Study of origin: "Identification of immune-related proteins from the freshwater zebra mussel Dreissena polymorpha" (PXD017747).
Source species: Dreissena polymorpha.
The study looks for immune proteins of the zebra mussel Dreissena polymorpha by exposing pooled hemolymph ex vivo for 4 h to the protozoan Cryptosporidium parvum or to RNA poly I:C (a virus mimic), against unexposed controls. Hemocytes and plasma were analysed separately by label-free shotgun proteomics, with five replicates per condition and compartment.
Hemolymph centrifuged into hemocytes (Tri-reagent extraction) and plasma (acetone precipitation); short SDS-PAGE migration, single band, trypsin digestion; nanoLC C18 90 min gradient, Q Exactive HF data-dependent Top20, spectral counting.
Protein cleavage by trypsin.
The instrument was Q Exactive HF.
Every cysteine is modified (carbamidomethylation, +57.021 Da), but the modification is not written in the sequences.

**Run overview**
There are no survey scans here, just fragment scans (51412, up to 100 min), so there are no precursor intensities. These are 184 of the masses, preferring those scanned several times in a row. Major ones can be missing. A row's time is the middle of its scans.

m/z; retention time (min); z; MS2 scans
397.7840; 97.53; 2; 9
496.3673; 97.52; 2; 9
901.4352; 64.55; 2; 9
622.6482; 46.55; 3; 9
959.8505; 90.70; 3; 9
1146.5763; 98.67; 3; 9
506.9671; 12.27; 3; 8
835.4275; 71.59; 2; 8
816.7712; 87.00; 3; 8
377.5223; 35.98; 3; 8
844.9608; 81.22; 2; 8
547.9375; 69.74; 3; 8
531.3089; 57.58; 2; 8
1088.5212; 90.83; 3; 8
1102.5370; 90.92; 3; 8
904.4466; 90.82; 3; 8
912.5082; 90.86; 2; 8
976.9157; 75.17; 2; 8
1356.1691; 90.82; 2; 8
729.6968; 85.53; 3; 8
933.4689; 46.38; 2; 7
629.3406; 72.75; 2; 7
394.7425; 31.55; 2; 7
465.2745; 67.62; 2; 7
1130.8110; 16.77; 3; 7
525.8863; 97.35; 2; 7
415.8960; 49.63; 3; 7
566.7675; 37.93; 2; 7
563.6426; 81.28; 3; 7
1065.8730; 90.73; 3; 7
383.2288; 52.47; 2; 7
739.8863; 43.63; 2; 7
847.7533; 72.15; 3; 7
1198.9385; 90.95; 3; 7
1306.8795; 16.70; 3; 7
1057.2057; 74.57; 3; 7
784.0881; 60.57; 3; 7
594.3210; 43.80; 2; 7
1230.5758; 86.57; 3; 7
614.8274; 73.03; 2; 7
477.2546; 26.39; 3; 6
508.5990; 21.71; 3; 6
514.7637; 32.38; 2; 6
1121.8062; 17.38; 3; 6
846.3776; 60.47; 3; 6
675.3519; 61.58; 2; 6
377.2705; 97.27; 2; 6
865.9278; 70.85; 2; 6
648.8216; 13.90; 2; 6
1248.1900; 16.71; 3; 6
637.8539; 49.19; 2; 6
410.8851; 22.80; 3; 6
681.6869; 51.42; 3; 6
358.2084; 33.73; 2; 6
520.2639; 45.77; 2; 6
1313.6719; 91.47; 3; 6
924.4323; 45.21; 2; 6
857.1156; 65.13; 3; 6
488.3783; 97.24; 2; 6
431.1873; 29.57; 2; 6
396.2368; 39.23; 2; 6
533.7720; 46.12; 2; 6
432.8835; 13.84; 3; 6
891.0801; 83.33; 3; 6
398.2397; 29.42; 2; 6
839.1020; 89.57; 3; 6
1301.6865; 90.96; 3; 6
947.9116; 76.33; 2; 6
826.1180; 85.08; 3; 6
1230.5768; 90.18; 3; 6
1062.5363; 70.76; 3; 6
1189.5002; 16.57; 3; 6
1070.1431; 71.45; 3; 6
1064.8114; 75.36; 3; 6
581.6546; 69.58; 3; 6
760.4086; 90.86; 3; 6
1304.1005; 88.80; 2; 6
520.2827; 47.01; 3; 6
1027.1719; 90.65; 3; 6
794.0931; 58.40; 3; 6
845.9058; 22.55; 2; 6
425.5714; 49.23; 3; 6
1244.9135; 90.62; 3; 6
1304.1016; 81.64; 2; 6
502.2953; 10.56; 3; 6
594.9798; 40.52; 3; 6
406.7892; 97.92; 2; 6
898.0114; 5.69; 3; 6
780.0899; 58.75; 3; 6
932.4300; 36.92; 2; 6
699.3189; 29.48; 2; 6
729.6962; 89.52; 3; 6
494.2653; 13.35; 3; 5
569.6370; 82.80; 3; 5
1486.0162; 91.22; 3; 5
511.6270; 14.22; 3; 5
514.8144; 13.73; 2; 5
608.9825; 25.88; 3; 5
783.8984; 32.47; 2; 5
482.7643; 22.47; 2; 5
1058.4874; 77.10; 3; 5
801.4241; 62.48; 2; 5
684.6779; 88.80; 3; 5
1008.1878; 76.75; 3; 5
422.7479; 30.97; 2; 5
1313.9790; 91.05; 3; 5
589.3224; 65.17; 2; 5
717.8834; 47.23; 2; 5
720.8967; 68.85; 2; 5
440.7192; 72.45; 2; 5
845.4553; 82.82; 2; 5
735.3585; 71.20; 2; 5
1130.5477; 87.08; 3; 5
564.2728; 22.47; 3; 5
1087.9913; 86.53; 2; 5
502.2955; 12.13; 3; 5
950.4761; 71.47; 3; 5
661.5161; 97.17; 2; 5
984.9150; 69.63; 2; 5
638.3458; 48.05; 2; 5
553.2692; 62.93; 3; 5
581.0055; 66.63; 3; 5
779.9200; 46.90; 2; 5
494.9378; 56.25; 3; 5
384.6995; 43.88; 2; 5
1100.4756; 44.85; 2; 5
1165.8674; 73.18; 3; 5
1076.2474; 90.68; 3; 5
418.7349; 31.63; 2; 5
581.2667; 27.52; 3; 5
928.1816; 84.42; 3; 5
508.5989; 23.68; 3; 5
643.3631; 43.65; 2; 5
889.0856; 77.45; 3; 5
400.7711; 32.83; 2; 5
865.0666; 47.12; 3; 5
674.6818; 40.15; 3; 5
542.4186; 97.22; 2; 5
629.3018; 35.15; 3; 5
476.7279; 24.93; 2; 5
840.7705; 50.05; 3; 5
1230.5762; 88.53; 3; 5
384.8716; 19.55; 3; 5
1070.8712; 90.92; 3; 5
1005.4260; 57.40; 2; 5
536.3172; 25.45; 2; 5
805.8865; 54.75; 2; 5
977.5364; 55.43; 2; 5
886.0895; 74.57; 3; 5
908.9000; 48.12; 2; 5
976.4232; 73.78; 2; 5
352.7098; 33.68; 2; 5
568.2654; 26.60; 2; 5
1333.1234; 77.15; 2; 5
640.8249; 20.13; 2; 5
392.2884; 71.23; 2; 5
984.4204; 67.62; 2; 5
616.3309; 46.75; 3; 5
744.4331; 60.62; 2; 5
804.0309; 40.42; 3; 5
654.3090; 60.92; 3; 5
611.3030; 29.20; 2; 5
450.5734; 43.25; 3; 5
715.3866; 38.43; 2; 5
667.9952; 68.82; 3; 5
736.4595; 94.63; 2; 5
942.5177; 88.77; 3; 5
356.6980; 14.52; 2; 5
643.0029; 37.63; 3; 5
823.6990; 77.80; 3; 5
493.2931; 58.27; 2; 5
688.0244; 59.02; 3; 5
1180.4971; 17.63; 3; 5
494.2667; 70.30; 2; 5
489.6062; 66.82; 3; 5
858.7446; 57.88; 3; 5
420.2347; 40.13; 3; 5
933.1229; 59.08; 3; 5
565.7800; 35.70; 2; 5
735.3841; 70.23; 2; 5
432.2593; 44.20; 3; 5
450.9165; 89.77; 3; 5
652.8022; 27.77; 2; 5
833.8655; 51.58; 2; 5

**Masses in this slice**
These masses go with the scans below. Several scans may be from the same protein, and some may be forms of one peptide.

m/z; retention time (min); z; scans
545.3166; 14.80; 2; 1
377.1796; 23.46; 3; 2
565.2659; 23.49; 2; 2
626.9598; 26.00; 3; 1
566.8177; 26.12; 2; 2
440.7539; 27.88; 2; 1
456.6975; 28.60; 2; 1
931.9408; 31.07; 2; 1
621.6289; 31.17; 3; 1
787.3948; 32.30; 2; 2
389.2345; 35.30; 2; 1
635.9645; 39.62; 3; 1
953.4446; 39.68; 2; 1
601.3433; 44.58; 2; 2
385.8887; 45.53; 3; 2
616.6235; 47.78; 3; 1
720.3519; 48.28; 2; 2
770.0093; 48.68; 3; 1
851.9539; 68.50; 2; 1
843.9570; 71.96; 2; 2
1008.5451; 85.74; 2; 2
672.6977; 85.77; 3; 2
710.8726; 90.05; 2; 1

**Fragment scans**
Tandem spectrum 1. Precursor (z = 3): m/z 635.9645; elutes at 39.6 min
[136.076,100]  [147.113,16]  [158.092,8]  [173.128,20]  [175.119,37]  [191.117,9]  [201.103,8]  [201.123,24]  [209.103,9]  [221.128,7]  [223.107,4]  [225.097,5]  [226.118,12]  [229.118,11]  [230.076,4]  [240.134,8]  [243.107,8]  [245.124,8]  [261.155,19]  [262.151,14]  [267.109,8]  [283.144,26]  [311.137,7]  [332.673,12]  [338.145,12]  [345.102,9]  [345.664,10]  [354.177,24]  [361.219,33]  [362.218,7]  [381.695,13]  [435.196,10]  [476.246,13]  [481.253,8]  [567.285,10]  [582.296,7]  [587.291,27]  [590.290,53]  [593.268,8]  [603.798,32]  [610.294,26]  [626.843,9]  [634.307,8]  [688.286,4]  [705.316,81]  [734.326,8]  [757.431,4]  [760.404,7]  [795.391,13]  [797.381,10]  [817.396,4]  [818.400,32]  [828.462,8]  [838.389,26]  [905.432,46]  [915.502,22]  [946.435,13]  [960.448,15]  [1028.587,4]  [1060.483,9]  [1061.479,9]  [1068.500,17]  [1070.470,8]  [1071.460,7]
Peak labels:
y1	175.119
y2	262.151
y3	361.219
y4	476.246
y5	590.290
y6	705.316
y7	818.400
y8	905.432
y9	1068.500
b4	481.253
b5	610.294
b6^2	354.177
b7	838.389
y1-17	158.092
y2-17	245.124
y6-17	688.286
b5-17	593.268
b6-17^2	345.664
b9-18	1070.470
b9-17	1071.460
a5	582.296
int SI-28	173.128
int SI	201.123
int AH	209.103
int ID	229.118
int DN	230.076
int HE	267.109
int AHE	338.145
int DND	345.102
int AHEP	435.196
immonium Y	136.076
Leading candidate: TK[+43.0058]AHEPMYSIDNDVSR
Assignment confidence: probable
Alternatives: [+43.0058]-TKAHEPMYSIDNDVSR (outside chance)
The peaks do not settle the modification site.

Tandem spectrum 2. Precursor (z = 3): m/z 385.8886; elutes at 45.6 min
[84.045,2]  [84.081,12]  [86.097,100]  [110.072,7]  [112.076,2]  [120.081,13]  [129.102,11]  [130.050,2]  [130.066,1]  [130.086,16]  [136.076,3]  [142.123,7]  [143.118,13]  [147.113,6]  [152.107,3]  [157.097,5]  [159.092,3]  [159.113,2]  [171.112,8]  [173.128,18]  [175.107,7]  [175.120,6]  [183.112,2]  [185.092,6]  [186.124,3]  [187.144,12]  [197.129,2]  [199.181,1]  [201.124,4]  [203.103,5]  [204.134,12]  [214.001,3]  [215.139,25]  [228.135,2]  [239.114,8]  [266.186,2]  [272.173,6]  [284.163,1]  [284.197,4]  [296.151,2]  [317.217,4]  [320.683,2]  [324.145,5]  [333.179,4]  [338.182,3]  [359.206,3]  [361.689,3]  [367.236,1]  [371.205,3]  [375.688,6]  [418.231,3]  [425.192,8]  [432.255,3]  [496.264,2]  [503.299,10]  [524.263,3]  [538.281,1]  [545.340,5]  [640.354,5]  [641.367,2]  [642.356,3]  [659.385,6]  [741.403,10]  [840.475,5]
Peak labels:
y1	147.113
y2	204.134
y3	317.217
y3^2	159.113
y4	503.299
y5	640.354
y5^2	320.683
y6	741.403
y6^2	371.205
y7	840.475
b2	215.139
y1-18	129.102
y1-17	130.086
y2-18	186.124
b2-18	197.129
a2	187.144
int LG-28	143.118
int LG	171.112
int TV-28	173.128
int TT-28	175.107
int TV-18	183.112
int TT-18	185.092
int TV	201.124
int TT	203.103
int TH	239.114
int HW-28	296.151
int HW	324.145
int VTH	338.182
int THW	425.192
int VTHW	524.263
int THWL	538.281
immonium K-17	84.081
immonium L/I	86.097
immonium H	110.072
immonium W	159.092
Leading candidate: ITTVTHWLGK
Assignment confidence: secure

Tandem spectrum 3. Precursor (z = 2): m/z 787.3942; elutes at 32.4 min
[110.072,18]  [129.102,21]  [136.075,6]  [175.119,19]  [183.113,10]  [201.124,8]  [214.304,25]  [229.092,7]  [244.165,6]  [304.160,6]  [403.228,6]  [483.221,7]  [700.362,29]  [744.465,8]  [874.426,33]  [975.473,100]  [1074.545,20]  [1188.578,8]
Peak labels:
y1	175.119
y2	304.160
y3	403.228
y9	975.473
y10	1074.545
y11	1188.578
b2	201.124
b7	700.362
b9	874.426
b2-18	183.113
b5-17	483.221
a3	244.165
int NN	229.092
Leading candidate: VTANNVTSSPAEVER
Assignment confidence: secure

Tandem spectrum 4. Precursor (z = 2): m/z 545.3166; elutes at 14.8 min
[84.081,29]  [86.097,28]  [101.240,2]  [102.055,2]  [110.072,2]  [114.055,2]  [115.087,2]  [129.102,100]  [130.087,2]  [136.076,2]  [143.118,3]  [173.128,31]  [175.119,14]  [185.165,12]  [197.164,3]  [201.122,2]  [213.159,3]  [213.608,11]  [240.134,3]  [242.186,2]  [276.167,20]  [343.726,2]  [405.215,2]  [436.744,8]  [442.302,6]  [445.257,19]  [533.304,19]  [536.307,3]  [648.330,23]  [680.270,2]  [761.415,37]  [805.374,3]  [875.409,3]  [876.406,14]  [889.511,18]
Peak labels:
y1	175.119
y2	276.167
y4	533.304
y5	648.330
y6	761.415
y7	889.511
y7^2	445.257
b2	201.122
b4	442.302
y7-17^2	436.744
a2	173.128
prec-18^2	536.307
int LK	242.186
immonium K-17	84.081
immonium L/I	86.097
immonium E	102.055
Leading candidate: SLKLDKETR
Assignment confidence: secure

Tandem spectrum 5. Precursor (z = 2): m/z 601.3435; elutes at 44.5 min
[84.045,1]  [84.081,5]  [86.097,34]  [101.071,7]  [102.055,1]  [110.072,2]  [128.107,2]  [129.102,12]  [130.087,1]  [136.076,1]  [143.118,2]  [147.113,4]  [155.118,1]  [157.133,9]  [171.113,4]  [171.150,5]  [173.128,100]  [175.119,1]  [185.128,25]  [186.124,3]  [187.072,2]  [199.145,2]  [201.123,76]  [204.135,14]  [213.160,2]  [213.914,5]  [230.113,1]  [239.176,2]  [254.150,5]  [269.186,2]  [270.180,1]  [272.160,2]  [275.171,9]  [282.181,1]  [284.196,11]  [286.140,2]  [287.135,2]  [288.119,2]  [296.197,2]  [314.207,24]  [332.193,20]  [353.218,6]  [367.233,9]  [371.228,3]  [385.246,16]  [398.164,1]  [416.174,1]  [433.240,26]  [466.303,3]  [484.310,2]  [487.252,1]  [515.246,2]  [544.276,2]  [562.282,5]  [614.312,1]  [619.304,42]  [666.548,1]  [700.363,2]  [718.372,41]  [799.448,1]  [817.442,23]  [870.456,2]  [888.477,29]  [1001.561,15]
Peak labels:
y1	147.113
y2	204.135
y3	275.171
y4	332.193
y5	433.240
y6	562.282
y7	619.304
y8	718.372
y9	817.442
y10	888.477
y11	1001.561
b2	201.123
b3	314.207
b4	385.246
b5	484.310
y1-18	129.102
y1-17	130.087
y2-18	186.124
y6-18	544.276
y8-18	700.363
b3-18	296.197
b4-18	367.233
b5-18	466.303
a2	173.128
int AV-28	143.118
int IA-28	157.133
int AV	171.113
int VV-28	171.150
int IA	185.128
int GE	187.072
int VV	199.145
int VI	213.160
int TGA	230.113
int AVV	270.180
int VIA	284.196
int VGE	286.140
int TGAG	287.135
int GET	288.119
immonium E-18	84.045
immonium K-17	84.081
immonium L/I	86.097
immonium E	102.055
Leading candidate: TVIAVVGETGAGK
Assignment confidence: secure

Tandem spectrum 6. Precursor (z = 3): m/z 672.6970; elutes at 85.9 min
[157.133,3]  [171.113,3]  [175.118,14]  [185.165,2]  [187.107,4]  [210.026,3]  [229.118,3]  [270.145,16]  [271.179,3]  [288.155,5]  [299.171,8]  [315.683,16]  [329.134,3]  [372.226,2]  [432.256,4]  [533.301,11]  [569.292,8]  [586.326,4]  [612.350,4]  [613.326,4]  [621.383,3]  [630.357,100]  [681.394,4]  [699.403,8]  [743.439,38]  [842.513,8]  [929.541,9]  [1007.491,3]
Peak labels:
y1	175.118
y4	432.256
y5	533.301
y6	630.357
y6^2	315.683
y7	743.439
y7^2	372.226
y8	842.513
y9	929.541
b3	288.155
b6	586.326
b7	699.403
y2-17	271.179
y6-18	612.350
y6-17	613.326
b3-18	270.145
b6-17	569.292
b7-18	681.394
int GI	171.113
int SV	187.107
int LD	229.118
int LNA	299.171
Leading candidate: SSLLNALLDCSVLPTSGIR
Assignment confidence: secure

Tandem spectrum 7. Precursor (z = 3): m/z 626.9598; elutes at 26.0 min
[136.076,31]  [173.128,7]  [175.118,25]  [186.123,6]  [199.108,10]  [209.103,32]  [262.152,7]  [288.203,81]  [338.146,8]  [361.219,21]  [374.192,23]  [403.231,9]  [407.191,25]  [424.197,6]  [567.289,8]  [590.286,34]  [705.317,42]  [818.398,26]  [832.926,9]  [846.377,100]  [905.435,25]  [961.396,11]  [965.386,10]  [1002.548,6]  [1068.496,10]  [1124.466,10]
Against scan 1, the neutral mass is about 27.01 Da lighter. Recurring here: scan 1's y1, y2, y3, y5, y6, y7, y8 and y9.
Peak labels:
y1	175.118
y2	262.152
y3	361.219
y5	590.286
y6	705.317
y7	818.398
y8	905.435
y9	1068.496
b5	567.289
int AHE	338.146
immonium Y	136.076
Leading candidate: TKAHEPM[+15.9949]YSIDNDVSR
Assignment confidence: secure

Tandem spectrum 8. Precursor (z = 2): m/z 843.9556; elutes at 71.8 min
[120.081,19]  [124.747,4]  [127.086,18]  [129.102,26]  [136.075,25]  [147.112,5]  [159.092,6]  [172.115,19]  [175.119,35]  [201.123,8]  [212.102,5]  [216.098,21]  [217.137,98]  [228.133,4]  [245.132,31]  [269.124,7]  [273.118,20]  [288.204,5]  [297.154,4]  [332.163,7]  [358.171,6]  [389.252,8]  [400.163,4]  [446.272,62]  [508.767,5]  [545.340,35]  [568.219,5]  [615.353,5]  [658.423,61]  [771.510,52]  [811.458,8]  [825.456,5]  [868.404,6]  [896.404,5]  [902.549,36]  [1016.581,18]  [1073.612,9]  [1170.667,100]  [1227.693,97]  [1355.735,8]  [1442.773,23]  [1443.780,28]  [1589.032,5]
Peak labels:
y1	175.119
y2	288.204
y3	389.252
y4	446.272
y5	545.340
y6	658.423
y7	771.510
y8	902.549
y9	1016.581
y10	1073.612
y11	1170.667
y12	1227.693
y13	1355.735
y14	1442.773
b2	245.132
b3	332.163
a2	217.137
int IS	201.123
int GPG	212.102
int SQ	216.098
int PGN	269.124
int SQG	273.118
int PGNM	400.163
y14 13C	1443.780
Leading candidate: MISQGPGNMILVGTIR
Assignment confidence: secure

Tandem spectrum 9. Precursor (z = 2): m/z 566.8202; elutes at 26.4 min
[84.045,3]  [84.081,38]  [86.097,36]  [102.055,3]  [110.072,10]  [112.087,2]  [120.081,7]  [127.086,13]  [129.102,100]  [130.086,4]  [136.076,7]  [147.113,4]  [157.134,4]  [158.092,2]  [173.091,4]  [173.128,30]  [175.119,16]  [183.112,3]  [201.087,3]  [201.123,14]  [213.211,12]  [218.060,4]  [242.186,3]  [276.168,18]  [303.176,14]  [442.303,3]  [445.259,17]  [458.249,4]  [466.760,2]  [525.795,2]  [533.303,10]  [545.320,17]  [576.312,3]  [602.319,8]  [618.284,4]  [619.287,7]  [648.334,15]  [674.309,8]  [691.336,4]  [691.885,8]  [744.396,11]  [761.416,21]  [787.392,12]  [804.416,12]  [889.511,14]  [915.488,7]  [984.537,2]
Relative to scan 4, this peptide measures about 43.01 Da heavier. The peaks in common include scan 4's b2, b4, y1 and y2. Shifted by that mass, divided by the ion's charge: scan 4's y4 to 576.312, y5 to 691.336, y6 to 804.416, y7^2 to 466.760.
Peak labels:
y1	175.119
y2	276.168
y4	576.312
y5	691.336
y6	804.416
y7^2	466.760
b2	201.123
b4	442.303
y1-17	158.092
y5-17	674.309
y6-17	787.392
y7-17	915.488
y7-17^2	458.249
b2-18	183.112
a2	173.128
immonium E-18	84.045
immonium K-17	84.081
immonium L/I	86.097
immonium E	102.055
immonium R-17	112.087
Leading candidate: SLKLDK[+43.0058]ETR
Assignment confidence: favoured

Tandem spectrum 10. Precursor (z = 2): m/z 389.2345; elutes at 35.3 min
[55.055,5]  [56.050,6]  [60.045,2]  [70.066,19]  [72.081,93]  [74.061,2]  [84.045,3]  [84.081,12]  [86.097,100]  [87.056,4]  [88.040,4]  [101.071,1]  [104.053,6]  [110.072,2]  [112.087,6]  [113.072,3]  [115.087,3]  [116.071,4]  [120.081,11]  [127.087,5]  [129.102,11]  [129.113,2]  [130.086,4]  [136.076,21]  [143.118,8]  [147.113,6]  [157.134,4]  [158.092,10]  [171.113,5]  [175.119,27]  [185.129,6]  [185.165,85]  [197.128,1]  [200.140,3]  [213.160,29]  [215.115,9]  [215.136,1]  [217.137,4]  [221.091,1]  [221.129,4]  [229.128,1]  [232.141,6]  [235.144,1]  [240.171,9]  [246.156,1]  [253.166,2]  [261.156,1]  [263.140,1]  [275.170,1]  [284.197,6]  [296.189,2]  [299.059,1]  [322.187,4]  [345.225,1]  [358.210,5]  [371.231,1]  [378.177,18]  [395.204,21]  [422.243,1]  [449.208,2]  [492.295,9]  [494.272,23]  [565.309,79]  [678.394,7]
Peak labels:
y1	175.119
y2	232.141
y3	395.204
y4	494.272
y5	565.309
y6	678.394
b2	213.160
b3	284.197
y1-17	158.092
y2-17	215.115
y3-17	378.177
a2	185.165
int AV-28	143.118
int LA-28	157.134
int AV	171.113
int LA	185.129
int YG	221.091
int VY-28	235.144
int VY	263.140
immonium V	72.081
immonium L/I	86.097
immonium R-17	112.087
immonium R	129.113
immonium Y	136.076
Leading candidate: VLAVYGR
Assignment confidence: secure

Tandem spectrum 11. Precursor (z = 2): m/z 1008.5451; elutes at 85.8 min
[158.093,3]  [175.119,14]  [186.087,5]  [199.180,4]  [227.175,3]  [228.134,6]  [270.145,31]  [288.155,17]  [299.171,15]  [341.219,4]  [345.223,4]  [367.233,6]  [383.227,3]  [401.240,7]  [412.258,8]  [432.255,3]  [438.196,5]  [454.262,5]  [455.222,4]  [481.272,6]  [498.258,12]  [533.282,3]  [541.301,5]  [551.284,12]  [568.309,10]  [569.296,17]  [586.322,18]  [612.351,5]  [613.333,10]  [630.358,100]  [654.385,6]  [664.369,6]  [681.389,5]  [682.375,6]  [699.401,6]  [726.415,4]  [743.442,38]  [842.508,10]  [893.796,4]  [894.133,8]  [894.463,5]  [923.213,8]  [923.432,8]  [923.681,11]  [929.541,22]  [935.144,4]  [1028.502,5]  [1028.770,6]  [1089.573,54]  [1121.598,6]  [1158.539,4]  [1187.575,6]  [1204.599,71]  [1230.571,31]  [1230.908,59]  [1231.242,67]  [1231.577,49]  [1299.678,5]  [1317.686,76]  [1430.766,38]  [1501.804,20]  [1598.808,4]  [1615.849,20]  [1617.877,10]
The same neutral mass as scan 6, in a different charge state and at about the same time. Shared peaks include that scan's b6, b7, y1, y4, y6, y7, y8 and y9.
Peak labels:
y1	175.119
y3	345.223
y4	432.255
y6	630.358
y7	743.442
y8	842.508
y9	929.541
y10	1089.573
y11	1204.599
y12	1317.686
y13	1430.766
y14	1501.804
y15	1615.849
b3	288.155
b4	401.240
b6	586.322
b7	699.401
y1-17	158.093
y6-18	612.351
y6-17	613.333
y7-17	726.415
y11-17	1187.575
y12-18	1299.678
y15-17	1598.808
b3-18	270.145
b4-18	383.227
b5-17	498.258
b6-18	568.309
b6-17	569.296
b7-18	681.389
b7-17	682.375
int NA	186.087
int LL-28	199.180
int LL	227.175
int LN	228.134
int LNA	299.171
int LLN	341.219
int LLNA	412.258
Leading candidate: SSLLNALLDCSVLPTSGIR
Assignment confidence: secure

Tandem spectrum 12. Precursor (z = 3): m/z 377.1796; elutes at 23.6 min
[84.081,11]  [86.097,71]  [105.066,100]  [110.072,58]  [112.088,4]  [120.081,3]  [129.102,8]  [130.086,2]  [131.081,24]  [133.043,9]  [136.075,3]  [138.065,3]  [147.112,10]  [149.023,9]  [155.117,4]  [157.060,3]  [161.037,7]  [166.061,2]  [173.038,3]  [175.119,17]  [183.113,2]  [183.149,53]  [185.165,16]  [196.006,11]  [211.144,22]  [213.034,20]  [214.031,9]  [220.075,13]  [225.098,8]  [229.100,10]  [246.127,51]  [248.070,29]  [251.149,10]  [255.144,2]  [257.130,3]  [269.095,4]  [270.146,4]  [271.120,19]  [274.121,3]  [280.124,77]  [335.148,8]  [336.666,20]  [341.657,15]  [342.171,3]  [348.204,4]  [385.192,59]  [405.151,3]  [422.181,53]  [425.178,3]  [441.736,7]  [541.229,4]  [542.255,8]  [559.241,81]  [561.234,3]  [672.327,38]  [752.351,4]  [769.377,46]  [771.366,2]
Peak labels:
y1	175.119
y2	335.148
y3	422.181
y4	559.241
y4^2	280.124
y5	672.327
y5^2	336.666
y6	769.377
y6^2	385.192
y6^3	257.130
y7^2	441.736
b2	248.070
y3-17	405.151
y4-18	541.229
y4-18^2	271.120
y6-17	752.351
a2	220.075
int LP-28	183.149
int LP	211.144
int HS	225.098
int CL-28	246.127
int LH	251.149
int CL	274.121
int PLH	348.204
immonium L/I	86.097
immonium H	110.072
immonium R-17	112.088
immonium C(cam)	133.043
Leading candidate: SCLPLHSCR
Assignment confidence: secure

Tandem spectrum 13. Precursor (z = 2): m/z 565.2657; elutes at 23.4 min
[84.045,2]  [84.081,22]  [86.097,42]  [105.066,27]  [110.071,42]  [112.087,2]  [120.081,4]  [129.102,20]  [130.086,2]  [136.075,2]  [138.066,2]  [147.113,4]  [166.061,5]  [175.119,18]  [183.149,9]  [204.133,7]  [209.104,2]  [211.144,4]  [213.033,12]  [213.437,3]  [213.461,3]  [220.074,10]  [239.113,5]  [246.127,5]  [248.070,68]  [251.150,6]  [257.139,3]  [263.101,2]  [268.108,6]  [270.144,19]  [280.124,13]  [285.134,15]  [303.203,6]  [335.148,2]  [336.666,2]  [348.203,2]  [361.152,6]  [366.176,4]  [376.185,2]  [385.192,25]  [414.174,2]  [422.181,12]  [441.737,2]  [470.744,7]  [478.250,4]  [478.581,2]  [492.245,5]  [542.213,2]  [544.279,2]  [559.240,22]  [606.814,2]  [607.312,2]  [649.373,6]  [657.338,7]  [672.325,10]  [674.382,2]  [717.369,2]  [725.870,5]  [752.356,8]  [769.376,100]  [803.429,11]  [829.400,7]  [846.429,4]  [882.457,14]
The same neutral mass as scan 12, in a different charge state and at about the same time. Recurring here: that scan's y3, y4, y4^2, y5, y5^2, y6, y6^2 and y7^2.
Peak labels:
y1	175.119
y2	335.148
y3	422.181
y4	559.240
y4^2	280.124
y5	672.325
y5^2	336.666
y6	769.376
y6^2	385.192
y7	882.457
y7^2	441.737
b2	248.070
b3	361.152
y4-17	542.213
y6-17	752.356
y6-18^2	376.185
a2	220.074
int LP-28	183.149
int LP	211.144
int LH	251.150
int PLH	348.203
immonium L/I	86.097
immonium H	110.071
immonium R-17	112.087
Leading candidate: SCLPLHSCR
Assignment confidence: secure

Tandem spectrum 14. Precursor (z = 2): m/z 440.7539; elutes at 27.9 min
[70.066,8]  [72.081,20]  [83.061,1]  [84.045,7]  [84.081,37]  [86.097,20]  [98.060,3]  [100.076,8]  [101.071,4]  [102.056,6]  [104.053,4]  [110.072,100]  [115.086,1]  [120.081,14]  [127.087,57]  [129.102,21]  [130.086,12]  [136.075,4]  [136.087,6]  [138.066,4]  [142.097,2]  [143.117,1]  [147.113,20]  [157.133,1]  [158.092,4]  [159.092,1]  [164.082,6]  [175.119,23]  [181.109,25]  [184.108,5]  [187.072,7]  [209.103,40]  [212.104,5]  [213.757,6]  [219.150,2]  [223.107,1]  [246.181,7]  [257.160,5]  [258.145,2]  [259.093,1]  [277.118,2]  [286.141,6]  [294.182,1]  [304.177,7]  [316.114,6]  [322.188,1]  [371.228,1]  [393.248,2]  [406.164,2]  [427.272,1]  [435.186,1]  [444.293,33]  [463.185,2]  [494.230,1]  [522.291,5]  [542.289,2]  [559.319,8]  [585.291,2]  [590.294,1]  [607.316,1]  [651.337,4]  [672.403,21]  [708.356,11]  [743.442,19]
Peak labels:
y1	175.119
y4	444.293
y5	559.319
y6	672.403
y7	743.442
b2	209.103
b3	322.188
b6	607.316
y1-17	158.092
y2-17	257.160
y5-17	542.289
b3-18	304.177
a2	181.109
int IDG	286.141
immonium V	72.081
immonium L/I	86.097
immonium H	110.072
Leading candidate: HAIDGLVR
Assignment confidence: secure

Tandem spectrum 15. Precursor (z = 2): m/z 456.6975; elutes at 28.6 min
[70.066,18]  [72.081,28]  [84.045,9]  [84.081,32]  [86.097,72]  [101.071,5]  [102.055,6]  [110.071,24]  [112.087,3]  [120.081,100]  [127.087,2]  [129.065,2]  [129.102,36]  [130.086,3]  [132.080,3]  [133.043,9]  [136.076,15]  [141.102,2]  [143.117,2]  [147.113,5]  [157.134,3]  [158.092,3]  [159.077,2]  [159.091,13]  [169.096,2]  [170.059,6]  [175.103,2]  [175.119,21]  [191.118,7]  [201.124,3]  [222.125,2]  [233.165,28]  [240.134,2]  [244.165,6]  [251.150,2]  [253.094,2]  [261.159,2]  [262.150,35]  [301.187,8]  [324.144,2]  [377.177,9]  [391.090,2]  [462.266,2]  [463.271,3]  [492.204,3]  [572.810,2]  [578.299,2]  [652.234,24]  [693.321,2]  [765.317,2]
Peak labels:
y1	175.119
y2	262.150
y3	377.177
y4	492.204
y5	652.234
y6	765.317
b2	261.159
y1-17	158.092
a2	233.165
int CDD	391.090
immonium L/I	86.097
immonium R-17	112.087
immonium F	120.081
immonium C(cam)	133.043
Leading candidate: FLCDDSR
Assignment confidence: secure

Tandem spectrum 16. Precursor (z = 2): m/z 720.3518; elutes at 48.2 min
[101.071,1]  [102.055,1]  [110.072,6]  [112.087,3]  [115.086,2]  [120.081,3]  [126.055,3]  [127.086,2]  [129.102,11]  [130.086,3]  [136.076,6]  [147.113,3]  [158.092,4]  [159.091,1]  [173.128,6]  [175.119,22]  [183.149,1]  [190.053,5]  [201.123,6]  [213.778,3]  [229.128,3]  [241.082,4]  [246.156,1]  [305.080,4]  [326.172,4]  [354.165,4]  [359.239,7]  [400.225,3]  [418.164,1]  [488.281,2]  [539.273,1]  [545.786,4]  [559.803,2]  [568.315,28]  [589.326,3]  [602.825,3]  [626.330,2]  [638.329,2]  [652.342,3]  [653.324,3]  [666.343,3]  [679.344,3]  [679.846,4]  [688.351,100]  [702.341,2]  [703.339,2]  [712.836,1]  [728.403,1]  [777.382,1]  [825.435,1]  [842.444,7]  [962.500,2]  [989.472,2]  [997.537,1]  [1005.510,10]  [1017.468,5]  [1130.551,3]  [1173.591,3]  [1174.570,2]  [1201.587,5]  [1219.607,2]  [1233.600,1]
Peak labels:
y1	175.119
y2	246.156
y3	359.239
y4	488.281
y5	589.326
y9^2	568.315
b1	190.053
b2	305.080
b3	418.164
y1-17	158.092
y2-17	229.128
y6-17	728.403
y7-17	842.444
y8-17	1005.510
y9-17^2	559.803
b2-64	241.082
b3-64	354.165
b8-64	1017.468
b9-64	1130.551
b10-64	1201.587
prec-64^2	688.351
immonium E	102.055
immonium R-17	112.087
immonium Y	136.076
Leading candidate: [+42.0106]-M[+15.9949]DIYNRTELAR
Assignment confidence: secure

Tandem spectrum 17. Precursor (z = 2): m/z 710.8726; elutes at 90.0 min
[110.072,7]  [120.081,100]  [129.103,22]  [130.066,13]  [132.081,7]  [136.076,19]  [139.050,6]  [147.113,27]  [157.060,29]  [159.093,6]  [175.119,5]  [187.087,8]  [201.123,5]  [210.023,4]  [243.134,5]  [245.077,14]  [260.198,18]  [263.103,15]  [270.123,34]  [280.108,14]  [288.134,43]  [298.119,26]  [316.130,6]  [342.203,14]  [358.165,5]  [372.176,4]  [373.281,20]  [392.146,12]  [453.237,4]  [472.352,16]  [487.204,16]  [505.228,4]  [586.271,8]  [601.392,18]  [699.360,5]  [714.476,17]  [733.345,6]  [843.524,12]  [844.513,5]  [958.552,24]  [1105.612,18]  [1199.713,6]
Peak labels:
y1	147.113
y2	260.198
y3	373.281
y4	472.352
y5	601.392
y6	714.476
y7	843.524
y8	958.552
y9	1105.612
b2	316.130
y1-18	129.103
b2-18	298.119
a2	288.134
int EL	243.134
int DE	245.077
int FD	263.103
int LEV	342.203
int ELE	372.176
int FDE	392.146
int DELE	487.204
int FDEL	505.228
immonium F	120.081
immonium W	159.093
Leading candidate: EWFDELEVLLK
Assignment confidence: secure

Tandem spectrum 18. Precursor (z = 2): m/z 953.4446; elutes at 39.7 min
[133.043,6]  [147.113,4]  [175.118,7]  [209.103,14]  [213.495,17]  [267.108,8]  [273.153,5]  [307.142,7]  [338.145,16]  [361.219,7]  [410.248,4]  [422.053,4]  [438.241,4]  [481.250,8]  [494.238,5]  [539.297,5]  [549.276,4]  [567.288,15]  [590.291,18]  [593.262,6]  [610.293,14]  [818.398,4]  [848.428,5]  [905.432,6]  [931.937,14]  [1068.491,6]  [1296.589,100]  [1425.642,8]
The same neutral mass as scan 1, at another charge and at about the same time. The peaks in common include scan 1's b4, b5, y1, y3, y5, y7, y8 and y9.
Peak labels:
y1	175.118
y3	361.219
y5	590.291
y7	818.398
y8	905.432
y9	1068.491
y11	1296.589
y12	1425.642
b2	273.153
b4	481.250
b5	610.293
b5-17	593.262
int AH	209.103
int HE	267.108
int AHE	338.145
Leading candidate: TK[+43.0058]AHEPMYSIDNDVSR
Assignment confidence: favoured
Alternatives: [+43.0058]-TKAHEPMYSIDNDVSR (outside chance)
The peaks do not settle the modification site.

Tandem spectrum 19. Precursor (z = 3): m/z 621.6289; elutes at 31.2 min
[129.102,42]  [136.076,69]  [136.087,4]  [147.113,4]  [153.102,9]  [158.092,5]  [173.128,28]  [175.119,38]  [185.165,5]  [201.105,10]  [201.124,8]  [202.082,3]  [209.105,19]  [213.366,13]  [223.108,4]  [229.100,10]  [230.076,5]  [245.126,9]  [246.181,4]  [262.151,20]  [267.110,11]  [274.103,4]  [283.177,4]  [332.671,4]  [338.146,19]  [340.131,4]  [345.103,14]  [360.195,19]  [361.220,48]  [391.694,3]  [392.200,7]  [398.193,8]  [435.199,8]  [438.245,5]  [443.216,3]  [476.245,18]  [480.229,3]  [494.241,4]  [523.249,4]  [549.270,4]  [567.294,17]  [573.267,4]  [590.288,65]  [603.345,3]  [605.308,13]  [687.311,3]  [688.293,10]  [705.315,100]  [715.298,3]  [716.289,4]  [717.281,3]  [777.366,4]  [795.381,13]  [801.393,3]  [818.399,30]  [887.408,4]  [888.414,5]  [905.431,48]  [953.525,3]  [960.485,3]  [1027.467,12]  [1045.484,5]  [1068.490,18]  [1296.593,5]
Against scan 7, the neutral mass is about 15.99 Da lighter. The peaks in common include scan 7's y1, y2, y3, y5, y6, y7, y8 and y9.
Peak labels:
y1	175.119
y2	262.151
y3	361.220
y4	476.245
y5	590.288
y6	705.315
y7	818.399
y8	905.431
y9	1068.490
y11	1296.593
b4	438.245
b5	567.294
b6^2	332.671
b7	795.381
b7^2	398.193
b9	1045.484
y1-17	158.092
y2-17	245.126
y5-17	573.267
y6-18	687.311
y6-17	688.293
y8-17	888.414
b3-18	283.177
b5-18	549.270
b7-18	777.366
b9-18	1027.467
int SI-28	173.128
int PM-28	201.105
int SI	201.124
int DN-28	202.082
int AH	209.105
int PM	229.100
int DN	230.076
int HE	267.110
int AHE	338.146
int DND	345.103
int AHEP	435.199
immonium Y	136.076
Leading candidate: TKAHEPMYSIDNDVSR
Assignment confidence: secure

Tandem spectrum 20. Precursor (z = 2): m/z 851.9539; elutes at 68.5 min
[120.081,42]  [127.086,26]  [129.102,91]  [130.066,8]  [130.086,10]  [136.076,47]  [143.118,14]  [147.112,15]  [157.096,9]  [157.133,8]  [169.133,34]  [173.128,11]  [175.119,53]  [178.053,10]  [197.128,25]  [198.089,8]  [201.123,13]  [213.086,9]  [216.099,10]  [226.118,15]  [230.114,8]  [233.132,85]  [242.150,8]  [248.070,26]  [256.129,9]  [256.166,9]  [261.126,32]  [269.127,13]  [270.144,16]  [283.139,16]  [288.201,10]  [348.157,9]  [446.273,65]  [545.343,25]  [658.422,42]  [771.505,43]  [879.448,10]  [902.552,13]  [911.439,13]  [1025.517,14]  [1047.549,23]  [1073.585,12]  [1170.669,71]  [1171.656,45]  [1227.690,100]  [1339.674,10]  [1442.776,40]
Relative to scan 8, the neutral mass is about 16.00 Da heavier. The peaks in common include that scan's y4, y5, y6, y7, y8, y11, y12 and y14. Shifted by that mass: scan 8's b2 to 261.126, b3 to 348.157.
Peak labels:
y1	175.119
y2	288.201
y4	446.273
y5	545.343
y6	658.422
y7	771.505
y8	902.552
y11	1170.669
y12	1227.690
y14	1442.776
b2	261.126
b3	348.157
b2-64	197.128
a2	233.132
int VG-28	129.102
int VG	157.096
int IS-28	173.128
int SQ-18	198.089
int IS	201.123
int SQ	216.099
int QGP	283.139
Leading candidate: M[+15.9949]ISQGPGNMILVGTIR
Assignment confidence: secure

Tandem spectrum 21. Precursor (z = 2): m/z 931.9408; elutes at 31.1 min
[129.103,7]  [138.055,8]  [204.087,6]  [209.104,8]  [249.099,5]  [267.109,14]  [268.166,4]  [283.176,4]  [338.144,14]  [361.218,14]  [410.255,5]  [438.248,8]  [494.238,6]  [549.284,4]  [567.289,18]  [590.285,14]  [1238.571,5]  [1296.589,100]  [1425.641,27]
Same neutral mass as scan 19, in a different charge state and at about the same time. Shared peaks include scan 19's b4, b5, y3, y5 and y11.
Peak labels:
y3	361.218
y5	590.285
y11	1296.589
y12	1425.641
b4	438.248
b5	567.289
b3-18	283.176
b5-18	549.284
int AH	209.104
int HE-18	249.099
int HE	267.109
int AHE	338.144
Leading candidate: TKAHEPMYSIDNDVSR
Assignment confidence: probable

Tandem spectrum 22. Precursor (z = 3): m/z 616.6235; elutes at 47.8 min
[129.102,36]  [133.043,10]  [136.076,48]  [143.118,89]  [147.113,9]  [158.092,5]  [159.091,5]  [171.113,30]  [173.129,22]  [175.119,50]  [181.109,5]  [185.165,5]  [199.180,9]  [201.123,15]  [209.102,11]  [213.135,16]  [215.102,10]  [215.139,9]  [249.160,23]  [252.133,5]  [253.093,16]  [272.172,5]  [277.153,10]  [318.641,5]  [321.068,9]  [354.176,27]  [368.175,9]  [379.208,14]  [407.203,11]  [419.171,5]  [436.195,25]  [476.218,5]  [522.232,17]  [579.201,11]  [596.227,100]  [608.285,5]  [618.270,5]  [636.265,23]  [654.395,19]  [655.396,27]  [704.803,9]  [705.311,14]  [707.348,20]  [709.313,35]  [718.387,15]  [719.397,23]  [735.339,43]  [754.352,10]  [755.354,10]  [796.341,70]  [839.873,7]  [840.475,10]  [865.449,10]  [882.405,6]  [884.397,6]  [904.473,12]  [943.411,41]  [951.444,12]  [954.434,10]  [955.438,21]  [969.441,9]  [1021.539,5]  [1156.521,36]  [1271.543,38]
Peak labels:
y1	175.119
y3	436.195
y4	596.227
y5	709.313
y6	796.341
y7	943.411
y10	1156.521
y11	1271.543
y12^2	704.803
b2	171.113
y1-17	158.092
y3-17	419.171
y4-17	579.201
a2	143.118
int SI-28	173.129
int AH-28	181.109
int SI	201.123
int AH	209.102
int HD	253.093
int CC	321.068
int PTAH	407.203
int PTAHD	522.232
immonium C(cam)	133.043
y12^2 13C	705.311
Leading candidate: AVPTAHDGGVFSICCTR
Assignment confidence: secure

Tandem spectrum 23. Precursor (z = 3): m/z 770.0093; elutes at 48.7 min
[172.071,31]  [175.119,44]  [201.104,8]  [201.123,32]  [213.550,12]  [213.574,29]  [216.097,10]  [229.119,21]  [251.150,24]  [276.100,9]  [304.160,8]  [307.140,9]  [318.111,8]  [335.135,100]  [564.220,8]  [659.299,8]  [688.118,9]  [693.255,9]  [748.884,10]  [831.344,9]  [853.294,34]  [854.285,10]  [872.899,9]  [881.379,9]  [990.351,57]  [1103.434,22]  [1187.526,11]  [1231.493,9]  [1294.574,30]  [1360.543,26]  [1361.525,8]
Peak labels:
y1	175.119
y4	564.220
y5	693.255
y6	853.294
y7	990.351
y8	1103.434
y9	1231.493
y10	1360.543
b2	172.071
b3	335.135
b15^2	872.899
b3-17	318.111
a3	307.140
int VE-28	201.123
int TN	216.097
int VE	229.119
int LH	251.150
Leading candidate: NGYVLTNSVEQLHCENCDR
Assignment confidence: secure

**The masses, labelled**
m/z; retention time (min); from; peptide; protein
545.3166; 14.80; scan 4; SLKLDKETR; a variant or close relative of Dynamin N-terminal domain-containing protein (A0A9D4DVC2)
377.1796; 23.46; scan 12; SCLPLHSCR; Dynamin N-terminal domain-containing protein (A0A9D4DVC2)
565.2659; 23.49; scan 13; SCLPLHSCR; Dynamin N-terminal domain-containing protein (A0A9D4DVC2)
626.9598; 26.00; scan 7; TKAHEPM[+15.9949]YSIDNDVSR; Dynamin N-terminal domain-containing protein (A0A9D4DVC2)
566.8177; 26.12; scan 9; SLKLDK[+43.0058]ETR (uncertain); a variant or close relative of Dynamin N-terminal domain-containing protein (A0A9D4DVC2), if the peptide is right
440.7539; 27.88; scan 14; HAIDGLVR; Mitochondrial dicarboxylate carrier (A0A9D4RD79)
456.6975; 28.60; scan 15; FLCDDSR; Echinoderm microtubule-associated protein-like 2 (A0A9D4LKE9)
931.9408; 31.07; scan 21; TKAHEPMYSIDNDVSR; Dynamin N-terminal domain-containing protein (A0A9D4DVC2)
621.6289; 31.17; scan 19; TKAHEPMYSIDNDVSR; Dynamin N-terminal domain-containing protein (A0A9D4DVC2)
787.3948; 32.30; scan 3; VTANNVTSSPAEVER; Methionine--tRNA ligase, cytoplasmic (A0A9D3Y3E4)
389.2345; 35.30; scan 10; VLAVYGR; Dynamin N-terminal domain-containing protein (A0A9D4DVC2)
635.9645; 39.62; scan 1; TK[+43.0058]AHEPMYSIDNDVSR (site uncertain); Dynamin N-terminal domain-containing protein (A0A9D4DVC2)
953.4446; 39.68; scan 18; TK[+43.0058]AHEPMYSIDNDVSR (site uncertain); Dynamin N-terminal domain-containing protein (A0A9D4DVC2)
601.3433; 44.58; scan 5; TVIAVVGETGAGK; Dynamin N-terminal domain-containing protein (A0A9D4DVC2)
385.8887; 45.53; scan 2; ITTVTHWLGK; Dynamin N-terminal domain-containing protein (A0A9D4DVC2)
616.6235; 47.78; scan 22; AVPTAHDGGVFSICCTR; Echinoderm microtubule-associated protein-like 2 (A0A9D4LKE9)
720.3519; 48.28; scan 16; [+42.0106]-M[+15.9949]DIYNRTELAR; Dynamin N-terminal domain-containing protein (A0A9D4DVC2)
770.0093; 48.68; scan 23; NGYVLTNSVEQLHCENCDR; Methionine--tRNA ligase, cytoplasmic (A0A9D3Y3E4)
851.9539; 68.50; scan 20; M[+15.9949]ISQGPGNMILVGTIR; Echinoderm microtubule-associated protein-like 2 (A0A9D4LKE9)
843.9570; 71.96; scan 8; MISQGPGNMILVGTIR; Echinoderm microtubule-associated protein-like 2 (A0A9D4LKE9)
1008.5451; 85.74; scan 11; SSLLNALLDCSVLPTSGIR; Dynamin N-terminal domain-containing protein (A0A9D4DVC2)
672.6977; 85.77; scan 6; SSLLNALLDCSVLPTSGIR; Dynamin N-terminal domain-containing protein (A0A9D4DVC2)
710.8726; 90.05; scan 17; EWFDELEVLLK; Dynamin N-terminal domain-containing protein (A0A9D4DVC2)

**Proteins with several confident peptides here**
- Scans 1, 2, 4, 5, 6, 7, 10, 11, 12, 13, 16, 17, 18, 19 and 21: 9 peptides of Dynamin N-terminal domain-containing protein (DPMN_169964, A0A9D4DVC2) or of its close relatives. Scan 9 may belong here too.
- Scans 3 and 23: 2 peptides of Methionine--tRNA ligase, cytoplasmic (DPMN_194751, A0A9D3Y3E4). These scans cover residues 188-206 and 734-748 of its 809 residues.
- Scans 8, 15, 20 and 22: 3 peptides of Echinoderm microtubule-associated protein-like 2 (DPMN_101980, A0A9D4LKE9). These scans cover residues 462-478, 517-532 and 801-807 of its 825 residues.